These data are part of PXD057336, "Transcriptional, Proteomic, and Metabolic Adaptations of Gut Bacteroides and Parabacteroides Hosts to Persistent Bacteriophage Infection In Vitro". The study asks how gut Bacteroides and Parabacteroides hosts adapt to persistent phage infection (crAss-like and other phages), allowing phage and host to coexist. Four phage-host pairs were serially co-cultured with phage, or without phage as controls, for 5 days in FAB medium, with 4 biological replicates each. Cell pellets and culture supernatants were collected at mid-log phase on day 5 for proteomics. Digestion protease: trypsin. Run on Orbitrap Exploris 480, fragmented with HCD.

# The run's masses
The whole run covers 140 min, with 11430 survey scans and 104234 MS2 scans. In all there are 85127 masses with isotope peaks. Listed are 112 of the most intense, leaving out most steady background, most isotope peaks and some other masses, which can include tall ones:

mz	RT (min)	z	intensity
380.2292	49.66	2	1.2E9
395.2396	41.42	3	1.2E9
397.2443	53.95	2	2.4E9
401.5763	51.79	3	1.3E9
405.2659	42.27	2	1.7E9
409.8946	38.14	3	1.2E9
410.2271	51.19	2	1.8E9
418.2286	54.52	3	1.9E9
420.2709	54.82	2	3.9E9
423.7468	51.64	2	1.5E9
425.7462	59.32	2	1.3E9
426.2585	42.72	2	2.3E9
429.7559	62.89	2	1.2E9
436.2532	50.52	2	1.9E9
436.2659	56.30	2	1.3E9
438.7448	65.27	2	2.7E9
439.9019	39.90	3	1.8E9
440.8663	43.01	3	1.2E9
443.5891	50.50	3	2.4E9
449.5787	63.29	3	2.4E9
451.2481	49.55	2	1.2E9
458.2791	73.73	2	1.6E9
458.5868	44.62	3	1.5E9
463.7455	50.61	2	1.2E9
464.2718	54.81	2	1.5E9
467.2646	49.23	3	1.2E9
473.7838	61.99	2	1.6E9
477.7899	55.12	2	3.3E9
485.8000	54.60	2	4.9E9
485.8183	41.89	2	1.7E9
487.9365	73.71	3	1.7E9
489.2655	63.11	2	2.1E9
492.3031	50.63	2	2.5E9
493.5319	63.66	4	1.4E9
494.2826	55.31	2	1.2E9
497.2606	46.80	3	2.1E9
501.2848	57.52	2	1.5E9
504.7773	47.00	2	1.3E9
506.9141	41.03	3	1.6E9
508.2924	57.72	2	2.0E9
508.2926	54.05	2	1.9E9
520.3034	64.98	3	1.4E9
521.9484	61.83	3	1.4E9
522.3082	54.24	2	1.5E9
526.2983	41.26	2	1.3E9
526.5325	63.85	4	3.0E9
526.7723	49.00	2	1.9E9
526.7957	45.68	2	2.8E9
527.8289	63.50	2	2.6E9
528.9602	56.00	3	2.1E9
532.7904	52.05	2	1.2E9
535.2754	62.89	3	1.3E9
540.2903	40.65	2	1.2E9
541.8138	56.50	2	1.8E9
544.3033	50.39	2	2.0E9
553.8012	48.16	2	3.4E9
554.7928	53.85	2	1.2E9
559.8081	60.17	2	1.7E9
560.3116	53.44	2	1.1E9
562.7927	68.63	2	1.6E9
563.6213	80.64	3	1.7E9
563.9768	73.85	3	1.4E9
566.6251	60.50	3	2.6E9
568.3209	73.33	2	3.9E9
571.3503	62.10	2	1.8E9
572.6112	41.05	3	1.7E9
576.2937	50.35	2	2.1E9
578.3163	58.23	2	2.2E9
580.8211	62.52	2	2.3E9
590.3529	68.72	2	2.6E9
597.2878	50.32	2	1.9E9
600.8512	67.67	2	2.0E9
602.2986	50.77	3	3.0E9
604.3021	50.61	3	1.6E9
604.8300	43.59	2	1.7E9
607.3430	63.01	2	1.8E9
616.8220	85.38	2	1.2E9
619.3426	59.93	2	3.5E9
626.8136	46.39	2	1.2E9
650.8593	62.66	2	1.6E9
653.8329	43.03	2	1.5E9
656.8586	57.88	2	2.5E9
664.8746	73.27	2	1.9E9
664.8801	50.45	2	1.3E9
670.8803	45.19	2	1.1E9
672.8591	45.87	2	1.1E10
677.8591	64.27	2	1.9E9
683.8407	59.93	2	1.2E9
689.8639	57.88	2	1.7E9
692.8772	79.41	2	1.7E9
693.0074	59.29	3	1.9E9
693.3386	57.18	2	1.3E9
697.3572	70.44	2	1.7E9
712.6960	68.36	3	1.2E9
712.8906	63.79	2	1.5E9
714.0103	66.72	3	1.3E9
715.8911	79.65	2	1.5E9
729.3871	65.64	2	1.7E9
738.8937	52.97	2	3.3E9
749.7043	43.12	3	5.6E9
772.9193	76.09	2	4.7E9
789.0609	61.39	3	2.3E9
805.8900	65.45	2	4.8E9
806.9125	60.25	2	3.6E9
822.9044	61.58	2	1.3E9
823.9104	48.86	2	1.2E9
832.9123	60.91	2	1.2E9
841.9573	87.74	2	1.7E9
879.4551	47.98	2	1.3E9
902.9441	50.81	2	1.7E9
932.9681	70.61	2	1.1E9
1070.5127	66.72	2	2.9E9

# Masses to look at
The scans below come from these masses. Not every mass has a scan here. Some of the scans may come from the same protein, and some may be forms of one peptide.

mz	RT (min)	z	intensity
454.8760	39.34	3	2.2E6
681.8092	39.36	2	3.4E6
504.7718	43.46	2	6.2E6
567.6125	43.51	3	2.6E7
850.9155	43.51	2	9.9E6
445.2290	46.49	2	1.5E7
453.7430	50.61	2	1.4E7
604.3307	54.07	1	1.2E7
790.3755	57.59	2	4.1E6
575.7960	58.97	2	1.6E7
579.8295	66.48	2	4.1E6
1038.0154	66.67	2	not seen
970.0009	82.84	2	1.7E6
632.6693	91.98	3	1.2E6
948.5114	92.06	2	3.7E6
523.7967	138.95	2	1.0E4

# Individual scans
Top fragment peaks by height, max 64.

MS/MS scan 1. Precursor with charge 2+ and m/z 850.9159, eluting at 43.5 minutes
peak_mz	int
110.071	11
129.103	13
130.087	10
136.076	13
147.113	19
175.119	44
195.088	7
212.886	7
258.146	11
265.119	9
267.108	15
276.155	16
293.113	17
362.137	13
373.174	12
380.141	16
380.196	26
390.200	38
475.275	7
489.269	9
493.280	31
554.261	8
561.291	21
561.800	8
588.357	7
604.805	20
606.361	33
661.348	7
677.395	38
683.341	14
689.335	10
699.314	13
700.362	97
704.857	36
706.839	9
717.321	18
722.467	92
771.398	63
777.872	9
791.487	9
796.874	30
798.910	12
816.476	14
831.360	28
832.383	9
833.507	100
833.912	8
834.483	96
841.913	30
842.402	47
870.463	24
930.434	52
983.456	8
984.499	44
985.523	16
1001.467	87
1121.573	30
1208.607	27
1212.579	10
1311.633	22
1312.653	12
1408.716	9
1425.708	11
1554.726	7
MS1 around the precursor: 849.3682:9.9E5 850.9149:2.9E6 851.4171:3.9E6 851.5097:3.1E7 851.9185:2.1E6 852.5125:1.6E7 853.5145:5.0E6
Top candidate: YESLSHNVAPNVNEK - very high
Marked peaks:
y6 700.36
b9 1001.47
y7 771.40
b8 930.43
precursor-NH3++ 842.40
y9 984.50
y3 390.20
y13++ 704.86
precursor-H2O++ 841.91
y10 1121.57
b7 831.36
y11 1208.61
y8 870.46
b12 1311.63
y10++ 561.29
y11++ 604.81
y1 147.11
b6 717.32
b2 293.11
y2 276.16
b3 380.14
y6-NH3 683.34
b6-H2O 699.31
immonium Y 136.08
y1-H2O 129.10
b3-H2O 362.14
y3-NH3 373.17
y2-H2O 258.15
immonium H 110.07
y1-NH3 130.09
b11 1212.58
b14++ 777.87
a2 265.12
y4 489.27
y13 1408.72
int PNVNE 554.26
b9-H2O 983.46
y12++ 661.35
b14 1554.73

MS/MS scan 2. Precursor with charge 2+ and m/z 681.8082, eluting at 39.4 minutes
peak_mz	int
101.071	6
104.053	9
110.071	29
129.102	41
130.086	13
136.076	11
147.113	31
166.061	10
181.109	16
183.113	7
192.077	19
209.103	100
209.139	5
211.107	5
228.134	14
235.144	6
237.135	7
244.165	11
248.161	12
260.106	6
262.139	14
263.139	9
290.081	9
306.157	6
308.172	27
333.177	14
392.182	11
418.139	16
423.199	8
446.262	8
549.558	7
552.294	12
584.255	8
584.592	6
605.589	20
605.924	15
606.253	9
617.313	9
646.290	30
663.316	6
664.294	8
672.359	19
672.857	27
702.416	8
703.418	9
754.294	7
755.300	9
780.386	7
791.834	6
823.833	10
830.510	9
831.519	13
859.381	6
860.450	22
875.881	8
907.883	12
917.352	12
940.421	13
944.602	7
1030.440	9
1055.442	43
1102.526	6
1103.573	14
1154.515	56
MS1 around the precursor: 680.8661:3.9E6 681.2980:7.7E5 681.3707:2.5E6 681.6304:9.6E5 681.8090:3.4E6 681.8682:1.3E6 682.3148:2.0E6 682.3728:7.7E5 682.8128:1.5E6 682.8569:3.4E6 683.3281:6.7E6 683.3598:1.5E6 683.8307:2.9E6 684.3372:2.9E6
Top candidate: AHVDC[+57.0215]GNYLADK - very high
Marked peaks:
b2 209.10
y10 1154.52
y9 1055.44
y1-H2O 129.10
y1 147.11
y11++ 646.29
immonium H 110.07
b3 308.17
a2 181.11
y2 262.14
y3 333.18
y8 940.42
y1-NH3 130.09
b8 917.35
immonium Y 136.08
b9 1030.44
y4 446.26
b4 423.20
b7 754.29
y7 780.39
int HV 237.14
int HV-CO 209.14

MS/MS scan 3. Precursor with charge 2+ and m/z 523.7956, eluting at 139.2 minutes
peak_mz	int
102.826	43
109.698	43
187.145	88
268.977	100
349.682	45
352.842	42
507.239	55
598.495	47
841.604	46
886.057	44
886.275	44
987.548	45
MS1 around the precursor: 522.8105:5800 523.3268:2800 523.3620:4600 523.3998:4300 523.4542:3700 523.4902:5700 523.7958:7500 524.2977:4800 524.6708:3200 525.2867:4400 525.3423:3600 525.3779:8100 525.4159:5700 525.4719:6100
Top candidate: IQGKITDSGK - low
Marked peaks:
y5 507.24

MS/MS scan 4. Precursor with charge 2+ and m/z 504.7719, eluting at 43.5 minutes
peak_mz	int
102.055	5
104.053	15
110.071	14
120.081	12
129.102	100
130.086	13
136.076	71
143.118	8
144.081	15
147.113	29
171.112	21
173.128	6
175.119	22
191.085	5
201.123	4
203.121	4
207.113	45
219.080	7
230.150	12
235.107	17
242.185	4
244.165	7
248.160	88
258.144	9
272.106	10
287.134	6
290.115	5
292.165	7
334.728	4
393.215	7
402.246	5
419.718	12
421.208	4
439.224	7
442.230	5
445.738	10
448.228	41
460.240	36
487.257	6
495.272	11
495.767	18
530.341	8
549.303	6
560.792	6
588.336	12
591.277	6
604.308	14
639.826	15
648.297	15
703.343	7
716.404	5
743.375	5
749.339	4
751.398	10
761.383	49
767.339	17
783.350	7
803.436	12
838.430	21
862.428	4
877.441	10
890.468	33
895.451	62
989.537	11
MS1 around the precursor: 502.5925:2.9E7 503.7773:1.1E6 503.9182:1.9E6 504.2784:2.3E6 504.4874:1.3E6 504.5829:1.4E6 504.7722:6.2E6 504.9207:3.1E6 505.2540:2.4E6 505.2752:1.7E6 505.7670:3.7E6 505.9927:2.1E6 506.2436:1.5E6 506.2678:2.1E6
Top candidate: IGSYKPDTK - very high
Marked peaks:
y1-H2O 129.10
y2 248.16
immonium Y 136.08
y8 895.45
b7 761.38
y8++ 448.23
y4 460.24
y1 147.11
b2 171.11
y7 838.43
precursor-H2O++ 495.77
y1-NH3 130.09
y5 588.34
a3 230.15
y7++ 419.72
y6 751.40
y8-H2O 877.44
b3 258.14
a2 143.12
y8-H2O++ 439.22
int YK 292.17
a4 393.22
b5 549.30
y4-H2O 442.23
b7-H2O 743.38
b4 421.21
b8 862.43

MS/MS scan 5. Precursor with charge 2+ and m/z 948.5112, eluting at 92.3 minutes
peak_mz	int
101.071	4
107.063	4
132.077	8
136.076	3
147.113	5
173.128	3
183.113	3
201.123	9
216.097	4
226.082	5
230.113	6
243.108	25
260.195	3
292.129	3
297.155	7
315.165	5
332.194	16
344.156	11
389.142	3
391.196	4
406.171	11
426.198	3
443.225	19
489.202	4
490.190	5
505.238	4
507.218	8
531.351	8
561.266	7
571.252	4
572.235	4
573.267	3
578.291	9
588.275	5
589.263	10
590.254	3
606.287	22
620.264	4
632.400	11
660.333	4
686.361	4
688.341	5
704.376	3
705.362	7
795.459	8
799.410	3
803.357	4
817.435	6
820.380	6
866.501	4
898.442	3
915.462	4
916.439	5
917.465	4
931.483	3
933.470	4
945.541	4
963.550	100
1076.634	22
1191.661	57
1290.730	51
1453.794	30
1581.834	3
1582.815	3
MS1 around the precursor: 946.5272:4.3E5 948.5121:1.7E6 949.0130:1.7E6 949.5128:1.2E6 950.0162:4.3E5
Top candidate: VTNQYVDLPAYTGTLLK - very high
Marked peaks:
y9 963.55
y11 1191.66
y12 1290.73
y13 1453.79
int NQ 243.11
y10 1076.63
b5 606.29
b4 443.23
int TNQ 344.16
int NQY 406.17
y6 632.40
b5-NH3 589.26
a5 578.29
b2 201.12
y5 531.35
int TNQY 507.22
y7 795.46
b6 705.36
b3-H2O 297.16
b7 820.38
b8-NH3 916.44
b5-H2O 588.28
y1 147.11
b3 315.17
b8 933.47
immonium Q 101.07
y9-H2O 945.54
y8 866.50
int NQYV 505.24
int TN 216.10
b8-H2O 915.46
b7-NH3 803.36
int QYV 391.20
y2 260.20
immonium Y 136.08
b2-H2O 183.11
a2 173.13
y14 1581.83
int QY 292.13
b4-NH3 426.20

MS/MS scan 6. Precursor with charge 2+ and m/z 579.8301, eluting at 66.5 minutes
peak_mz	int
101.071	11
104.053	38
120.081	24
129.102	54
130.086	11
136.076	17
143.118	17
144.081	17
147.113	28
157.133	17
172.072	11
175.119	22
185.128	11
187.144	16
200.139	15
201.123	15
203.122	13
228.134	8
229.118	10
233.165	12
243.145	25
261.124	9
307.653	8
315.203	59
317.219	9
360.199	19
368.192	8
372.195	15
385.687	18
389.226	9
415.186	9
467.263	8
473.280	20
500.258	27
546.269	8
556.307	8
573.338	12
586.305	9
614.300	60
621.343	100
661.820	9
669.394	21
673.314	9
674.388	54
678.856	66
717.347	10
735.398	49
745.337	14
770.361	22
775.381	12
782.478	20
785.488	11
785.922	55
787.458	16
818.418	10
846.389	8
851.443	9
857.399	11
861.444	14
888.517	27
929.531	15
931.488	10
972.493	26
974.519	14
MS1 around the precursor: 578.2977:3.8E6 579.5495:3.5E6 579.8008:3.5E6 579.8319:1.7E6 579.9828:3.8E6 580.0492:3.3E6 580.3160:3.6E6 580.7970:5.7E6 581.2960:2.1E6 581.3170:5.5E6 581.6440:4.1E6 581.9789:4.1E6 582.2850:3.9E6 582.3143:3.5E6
Top candidate: GGGVTLPYVPAK - very high
Marked peaks:
y3 315.20
y1-H2O 129.10
y6 674.39
y1 147.11
y8 888.52
immonium Y 136.08
y2-H2O 200.14
y2-NH3 201.12
b3 172.07
y1-NH3 130.09
b6-H2O 467.26
Probable second peptide in the scan: RTNQNMTIDLRPIC[+57.0215]EIGQR, 4+, precursor 579.55. Ions: y1 175.12, y3 360.20, y4 473.28, b4 500.26, b5 614.30, b6 745.34, b7 846.39, y8 972.49

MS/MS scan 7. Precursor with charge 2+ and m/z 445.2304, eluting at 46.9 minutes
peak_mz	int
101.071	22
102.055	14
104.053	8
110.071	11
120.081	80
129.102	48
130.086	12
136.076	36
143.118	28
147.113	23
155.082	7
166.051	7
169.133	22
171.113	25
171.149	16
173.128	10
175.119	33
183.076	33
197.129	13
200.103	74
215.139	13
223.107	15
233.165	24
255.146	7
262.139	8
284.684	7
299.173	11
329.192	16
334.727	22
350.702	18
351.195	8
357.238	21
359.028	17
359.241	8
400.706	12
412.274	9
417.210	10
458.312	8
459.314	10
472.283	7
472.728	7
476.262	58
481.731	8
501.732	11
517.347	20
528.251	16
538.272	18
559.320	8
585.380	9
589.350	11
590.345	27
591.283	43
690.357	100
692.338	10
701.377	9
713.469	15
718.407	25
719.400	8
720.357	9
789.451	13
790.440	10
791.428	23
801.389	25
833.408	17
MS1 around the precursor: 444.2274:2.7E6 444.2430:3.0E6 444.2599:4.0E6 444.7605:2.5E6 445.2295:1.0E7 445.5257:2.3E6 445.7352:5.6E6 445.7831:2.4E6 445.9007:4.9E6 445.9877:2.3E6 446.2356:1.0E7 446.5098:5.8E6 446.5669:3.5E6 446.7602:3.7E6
Top candidate: AQVDFGPR - very high
Marked peaks:
y6 690.36
immonium F 120.08
b2 200.10
y4 476.26
y5 591.28
y1 175.12
b2-NH3 183.08
y7-NH3 801.39
immonium Q 101.07
y3 329.19
y7-H2O++ 400.71
b3 299.17
y2-NH3 255.15

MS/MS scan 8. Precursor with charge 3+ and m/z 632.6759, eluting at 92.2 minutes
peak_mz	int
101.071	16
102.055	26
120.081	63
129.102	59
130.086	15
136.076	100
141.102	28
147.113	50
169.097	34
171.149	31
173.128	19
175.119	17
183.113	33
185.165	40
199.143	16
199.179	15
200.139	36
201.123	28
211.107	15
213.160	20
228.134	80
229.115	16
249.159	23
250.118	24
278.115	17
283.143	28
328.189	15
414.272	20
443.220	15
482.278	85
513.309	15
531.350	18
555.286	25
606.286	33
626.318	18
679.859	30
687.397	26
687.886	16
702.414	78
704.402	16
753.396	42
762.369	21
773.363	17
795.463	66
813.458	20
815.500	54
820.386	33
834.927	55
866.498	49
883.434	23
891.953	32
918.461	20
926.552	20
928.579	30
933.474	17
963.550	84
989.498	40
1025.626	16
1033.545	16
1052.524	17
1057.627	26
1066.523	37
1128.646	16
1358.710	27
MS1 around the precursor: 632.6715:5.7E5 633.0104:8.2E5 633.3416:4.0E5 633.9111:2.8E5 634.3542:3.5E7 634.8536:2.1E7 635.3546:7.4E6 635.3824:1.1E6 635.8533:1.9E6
Same neutral mass as scan 5, in a different charge state and at about the same time. The peaks in common include scan 5's b5, b7, b8, y1, y5, y7, y8 and y9.
Top candidate: VTNQYVDLPAYTGTLLK - very high
Marked peaks:
immonium Y 136.08
y9++ 482.28
y9 963.55
y7 795.46
y1-H2O 129.10
y1 147.11
y8 866.50
b2-H2O 183.11
b5 606.29
b7 820.39
b2 201.12
a2 173.13
y5 531.35
b8 933.47
immonium Q 101.07
b4 443.22
y1-NH3 130.09
int VDL 328.19
Probable second peptide in the scan: INYFDDAELIAEQVKK, 3+, precursor 632.66. Ions: b2 228.13, y6 702.41, y7 815.50, y8 928.58, y9 1057.63, y12 1358.71

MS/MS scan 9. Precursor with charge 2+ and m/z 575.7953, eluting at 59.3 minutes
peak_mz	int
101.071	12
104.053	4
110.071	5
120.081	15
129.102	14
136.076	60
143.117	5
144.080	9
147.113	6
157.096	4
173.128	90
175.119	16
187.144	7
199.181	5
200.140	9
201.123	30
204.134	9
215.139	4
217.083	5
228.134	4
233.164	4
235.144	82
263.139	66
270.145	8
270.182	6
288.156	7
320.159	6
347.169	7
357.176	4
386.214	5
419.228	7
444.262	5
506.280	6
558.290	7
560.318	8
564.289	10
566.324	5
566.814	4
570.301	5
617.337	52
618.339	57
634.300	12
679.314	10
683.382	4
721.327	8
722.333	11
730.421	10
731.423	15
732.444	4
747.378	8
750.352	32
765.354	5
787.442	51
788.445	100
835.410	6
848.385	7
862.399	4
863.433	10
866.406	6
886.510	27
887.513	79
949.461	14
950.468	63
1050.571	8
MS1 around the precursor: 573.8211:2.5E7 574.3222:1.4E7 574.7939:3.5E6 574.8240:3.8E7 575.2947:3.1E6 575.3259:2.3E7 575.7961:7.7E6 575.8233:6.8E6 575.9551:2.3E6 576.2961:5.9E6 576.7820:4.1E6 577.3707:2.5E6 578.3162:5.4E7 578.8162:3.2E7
Top candidate: TVSIADFQNR - very high
Marked peaks:
a2 173.13
y8 950.47
y6 750.35
b2 201.12
y1 175.12
immonium F 120.08
immonium Q 101.07
y5 679.31
y7 863.43
y4 564.29
b3-H2O 270.15
b3 288.16
Probable second peptide in the scan: VYVGIGGQSLR, 2+, precursor 574.83. Ions: b2 263.14, b4 419.23, y5 560.32, y6 617.34, y7 730.42, y8 787.44, y9 886.51

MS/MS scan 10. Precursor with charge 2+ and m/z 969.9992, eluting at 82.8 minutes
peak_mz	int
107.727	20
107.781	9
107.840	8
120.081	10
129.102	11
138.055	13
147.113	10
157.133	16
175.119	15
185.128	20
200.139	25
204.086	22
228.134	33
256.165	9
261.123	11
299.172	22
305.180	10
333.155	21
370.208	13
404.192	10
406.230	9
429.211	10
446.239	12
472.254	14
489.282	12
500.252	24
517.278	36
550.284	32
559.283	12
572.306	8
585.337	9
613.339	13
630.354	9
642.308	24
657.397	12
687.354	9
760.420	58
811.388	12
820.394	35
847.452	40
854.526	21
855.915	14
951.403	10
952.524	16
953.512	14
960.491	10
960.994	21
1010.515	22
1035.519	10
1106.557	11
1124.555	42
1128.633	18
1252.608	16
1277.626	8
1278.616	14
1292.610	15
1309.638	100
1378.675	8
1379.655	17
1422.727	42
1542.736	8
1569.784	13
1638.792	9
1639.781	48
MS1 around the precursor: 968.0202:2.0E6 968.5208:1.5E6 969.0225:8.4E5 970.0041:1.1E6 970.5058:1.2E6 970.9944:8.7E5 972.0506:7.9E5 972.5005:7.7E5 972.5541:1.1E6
Top candidate: AIANFLGQNYSPIGSTSAK - very high
Marked peaks:
y13 1309.64
y8 760.42
y11 1124.56
y14 1422.73
y9 847.45
b5 517.28
y6 550.28
y2-H2O 200.14
b5-NH3 500.25
y10 1010.52
int IAN 299.17
precursor-H2O++ 960.99
int ANF 333.16
b2 185.13
y12 1252.61
a2 157.13
y13-NH3 1292.61
b4 370.21
y15 1569.78
b6-NH3 613.34
int IANF 446.24
a5 489.28
y11-H2O 1106.56
y1-H2O 129.10
y3 305.18
y1 147.11
immonium F 120.08
y4 406.23
b6 630.35
b3 256.17

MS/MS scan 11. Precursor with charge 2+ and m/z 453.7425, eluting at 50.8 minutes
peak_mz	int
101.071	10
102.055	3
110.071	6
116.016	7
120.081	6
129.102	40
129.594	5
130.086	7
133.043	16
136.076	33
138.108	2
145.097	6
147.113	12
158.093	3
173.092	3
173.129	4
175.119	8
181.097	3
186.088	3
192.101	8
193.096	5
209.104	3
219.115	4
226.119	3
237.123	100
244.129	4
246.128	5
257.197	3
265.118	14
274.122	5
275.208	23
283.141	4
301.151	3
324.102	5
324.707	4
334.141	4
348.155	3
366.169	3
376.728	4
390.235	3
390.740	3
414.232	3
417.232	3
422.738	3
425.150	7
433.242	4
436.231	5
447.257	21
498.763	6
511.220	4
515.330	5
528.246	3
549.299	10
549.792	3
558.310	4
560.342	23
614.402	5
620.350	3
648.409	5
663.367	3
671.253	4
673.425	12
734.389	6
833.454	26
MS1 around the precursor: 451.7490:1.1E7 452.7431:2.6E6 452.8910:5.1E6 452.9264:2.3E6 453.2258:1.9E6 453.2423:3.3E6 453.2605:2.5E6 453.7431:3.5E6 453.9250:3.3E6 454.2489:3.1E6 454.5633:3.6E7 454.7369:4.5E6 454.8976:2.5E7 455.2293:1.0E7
Top candidate: TANALGFGR - moderate
Marked peaks:
y1 175.12
immonium F 120.08
y7 734.39
a2 145.10
y4 436.23
y1-NH3 158.09
b2 173.09
y6 620.35
Probable second peptide in the scan: TYTYC[+57.0215]ILGDKK, 3+, precursor 454.56. Ions: y1 147.11, b2 265.12, y2 275.21, b3 366.17, y3 390.24, y4 447.26, y5 560.34, y6 673.43, y7 833.45

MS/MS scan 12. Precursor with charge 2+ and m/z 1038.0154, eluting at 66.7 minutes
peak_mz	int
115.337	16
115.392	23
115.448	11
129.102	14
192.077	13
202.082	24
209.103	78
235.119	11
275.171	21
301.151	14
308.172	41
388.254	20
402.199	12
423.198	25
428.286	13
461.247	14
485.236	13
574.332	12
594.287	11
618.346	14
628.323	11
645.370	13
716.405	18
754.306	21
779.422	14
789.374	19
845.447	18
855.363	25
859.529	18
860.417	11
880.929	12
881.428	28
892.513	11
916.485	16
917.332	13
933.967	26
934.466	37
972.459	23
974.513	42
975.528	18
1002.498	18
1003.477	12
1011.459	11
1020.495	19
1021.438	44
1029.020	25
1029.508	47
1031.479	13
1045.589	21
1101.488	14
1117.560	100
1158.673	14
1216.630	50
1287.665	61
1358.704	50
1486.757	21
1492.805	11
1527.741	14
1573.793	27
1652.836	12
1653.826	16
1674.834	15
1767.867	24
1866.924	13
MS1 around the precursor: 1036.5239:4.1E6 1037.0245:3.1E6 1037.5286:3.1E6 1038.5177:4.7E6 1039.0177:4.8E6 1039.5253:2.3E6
Relative to scan 2, this peptide measures about 712.41 Da heavier. Recurring here: that scan's b2, b3 and b4. Moved by the same mass: scan 2's y1 to 859.53 (y8 here), y3 to 1045.59 (y10 here), y4 to 1158.67 (y11 here), y7 to 1492.81 (y14 here), y8 to 1652.84 (y15 here).
Top candidate: AHVDC[+57.0215]GNYLADKLTELGAK - very high
Marked peaks:
b2 209.10
precursor-NH3++ 1029.51
b3 308.17
y17++ isotope 934.47
y17++ 933.97
b4 423.20
precursor-H2O++ 1029.02
y16 1767.87
y3 275.17
y10 1045.59
y4 388.25
y8 859.53
y18++ 1002.50
y15 isotope 1653.83
y6 618.35
b10 1101.49
y1-H2O 129.10
y11 1158.67
y17 1866.92
y15 1652.84
y14 1492.81
Probable second peptide in the scan: SNVTTSQAAVSNAEAALNTAR, 2+, precursor 1038.52. Ions: b2 202.08, b3 301.15, b4 402.20, y4 461.25, y5 574.33, y6 645.37, y7 716.41, b8 789.37, y8 845.45, b9 860.42, y9 916.49, y11 1117.56, y12 1216.63, y13 1287.67, y14 1358.70, y15 1486.76, y16 1573.79, y17 1674.83

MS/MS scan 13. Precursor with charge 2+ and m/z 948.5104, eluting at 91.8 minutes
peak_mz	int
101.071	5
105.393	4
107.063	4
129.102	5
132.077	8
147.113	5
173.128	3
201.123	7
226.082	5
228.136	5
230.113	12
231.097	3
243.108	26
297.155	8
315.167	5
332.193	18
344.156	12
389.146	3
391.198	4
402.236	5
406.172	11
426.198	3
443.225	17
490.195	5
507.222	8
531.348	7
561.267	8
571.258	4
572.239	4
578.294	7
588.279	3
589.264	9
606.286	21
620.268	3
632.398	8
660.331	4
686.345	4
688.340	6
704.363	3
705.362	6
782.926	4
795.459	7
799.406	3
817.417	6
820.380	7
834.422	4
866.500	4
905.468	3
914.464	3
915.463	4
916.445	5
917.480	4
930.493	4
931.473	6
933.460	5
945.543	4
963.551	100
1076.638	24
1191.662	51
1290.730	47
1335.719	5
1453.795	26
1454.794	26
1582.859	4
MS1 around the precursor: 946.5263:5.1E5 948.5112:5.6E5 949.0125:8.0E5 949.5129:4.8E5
The same neutral mass as scan 8, in a different charge state and at about the same time. Recurring here: that scan's b5, b7, b8, y1, y5, y7, y8 and y9.
Top candidate: VTNQYVDLPAYTGTLLK - very high
Marked peaks:
y9 963.55
y11 1191.66
y12 1290.73
y13 isotope 1454.79
y13 1453.80
int NQ 243.11
y10 1076.64
b5 606.29
b4 443.23
int TNQ 344.16
int NQY 406.17
b5-NH3 589.26
int TNQY 507.22
y6 632.40
b3-H2O 297.16
b2 201.12
a5 578.29
b7 820.38
y5 531.35
y7 795.46
b6 705.36
b3 315.17
b8 933.46
y1 147.11
y1-H2O 129.10
b8-NH3 916.45
immonium Q 101.07
int QYV 391.20
y8 866.50
b8-H2O 915.46
y9-H2O 945.54
b5-H2O 588.28
a2 173.13
b4-NH3 426.20
a8 905.47

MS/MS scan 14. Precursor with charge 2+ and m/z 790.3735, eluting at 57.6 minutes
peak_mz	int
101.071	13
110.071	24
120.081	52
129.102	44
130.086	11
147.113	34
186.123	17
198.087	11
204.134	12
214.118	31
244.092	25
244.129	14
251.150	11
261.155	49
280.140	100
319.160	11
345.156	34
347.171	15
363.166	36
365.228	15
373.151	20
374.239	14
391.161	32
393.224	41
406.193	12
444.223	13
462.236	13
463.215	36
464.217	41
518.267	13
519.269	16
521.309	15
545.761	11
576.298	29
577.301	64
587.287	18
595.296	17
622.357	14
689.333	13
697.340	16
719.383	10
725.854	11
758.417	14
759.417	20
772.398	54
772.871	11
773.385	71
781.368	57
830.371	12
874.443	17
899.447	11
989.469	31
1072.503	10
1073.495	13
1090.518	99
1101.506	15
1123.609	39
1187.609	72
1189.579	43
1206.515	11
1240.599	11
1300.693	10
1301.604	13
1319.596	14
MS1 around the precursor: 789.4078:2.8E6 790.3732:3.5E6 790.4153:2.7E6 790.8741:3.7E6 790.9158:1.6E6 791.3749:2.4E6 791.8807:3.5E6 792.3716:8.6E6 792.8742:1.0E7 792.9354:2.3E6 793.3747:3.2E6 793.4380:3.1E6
Top candidate: EGGFVTDDHTFINK - very high
Marked peaks:
y9 1090.52
precursor-H2O++ 781.37
immonium F 120.08
y2 261.16
y1-H2O 129.10
y10 1189.58
a4 363.17
y1 147.11
b4 391.16
y8 989.47
b3 244.09
immonium H 110.07
y6 759.42
b4-H2O 373.15
y10++ 595.30
y7 874.44
y12++ 697.34
y4 521.31
y5 622.36
y3 374.24
b12 1319.60
y2-NH3 244.13
y9-NH3 1073.50
b11 1206.52
y1-NH3 130.09
y13++ 725.85
y9++ 545.76
y9-H2O 1072.50
Probable second peptide in the scan: AAHLPEQM[+15.9949]IQNIAK, 2+, precursor 790.41. Ions: b3 280.14, b4 393.22, y10 1187.61, y11 1300.69

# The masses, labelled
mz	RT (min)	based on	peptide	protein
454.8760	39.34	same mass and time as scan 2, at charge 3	AHVDC[+57.0215]GNYLADK	Glutamine cyclotransferase (A0A3E4L368)
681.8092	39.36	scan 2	AHVDC[+57.0215]GNYLADK	Glutamine cyclotransferase (A0A3E4L368)
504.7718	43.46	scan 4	IGSYKPDTK	Glutamine cyclotransferase (A0A3E4L368)
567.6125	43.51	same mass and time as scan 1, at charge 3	YESLSHNVAPNVNEK	Glutamine cyclotransferase (A0A3E4L368)
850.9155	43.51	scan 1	YESLSHNVAPNVNEK	Glutamine cyclotransferase (A0A3E4L368)
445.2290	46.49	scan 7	AQVDFGPR	Glutamine cyclotransferase (A0A3E4L368)
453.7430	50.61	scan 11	TANALGFGR (uncertain)	Glutamine cyclotransferase (A0A3E4L368), if the peptide is right
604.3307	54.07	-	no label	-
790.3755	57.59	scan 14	EGGFVTDDHTFINK	Glutamine cyclotransferase (A0A3E4L368)
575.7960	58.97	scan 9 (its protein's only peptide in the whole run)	TVSIADFQNR	Lipopolysaccharide-assembly (A0A415A8F9) (rests on one peptide)
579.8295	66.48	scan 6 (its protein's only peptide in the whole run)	GGGVTLPYVPAK	Pectate lyase (A0A6N2T3Q8) (rests on one peptide)
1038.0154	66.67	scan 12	AHVDC[+57.0215]GNYLADKLTELGAK	Glutamine cyclotransferase (A0A3E4L368)
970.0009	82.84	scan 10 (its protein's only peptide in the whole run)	AIANFLGQNYSPIGSTSAK	Uncharacterized protein (A0A6N2U4X8) (rests on one peptide)
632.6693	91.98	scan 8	VTNQYVDLPAYTGTLLK	Glutamine cyclotransferase (A0A3E4L368)
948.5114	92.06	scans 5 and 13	VTNQYVDLPAYTGTLLK	Glutamine cyclotransferase (A0A3E4L368)
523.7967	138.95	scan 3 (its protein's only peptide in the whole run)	IQGKITDSGK (uncertain)	Penicillin-binding protein (Q8A253), if the peptide is right (rests on one peptide)

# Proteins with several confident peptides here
- Scans 1, 2, 4, 5, 7, 8, 12, 13 and 14: 7 peptides of Glutamine cyclotransferase (DWX27_17885, A0A3E4L368, Bacteroides intestinalis). These scans cover residues 55-62, 68-103, 108-116, 234-248 and 266-279 of its 331 residues. Scan 11 may belong here too.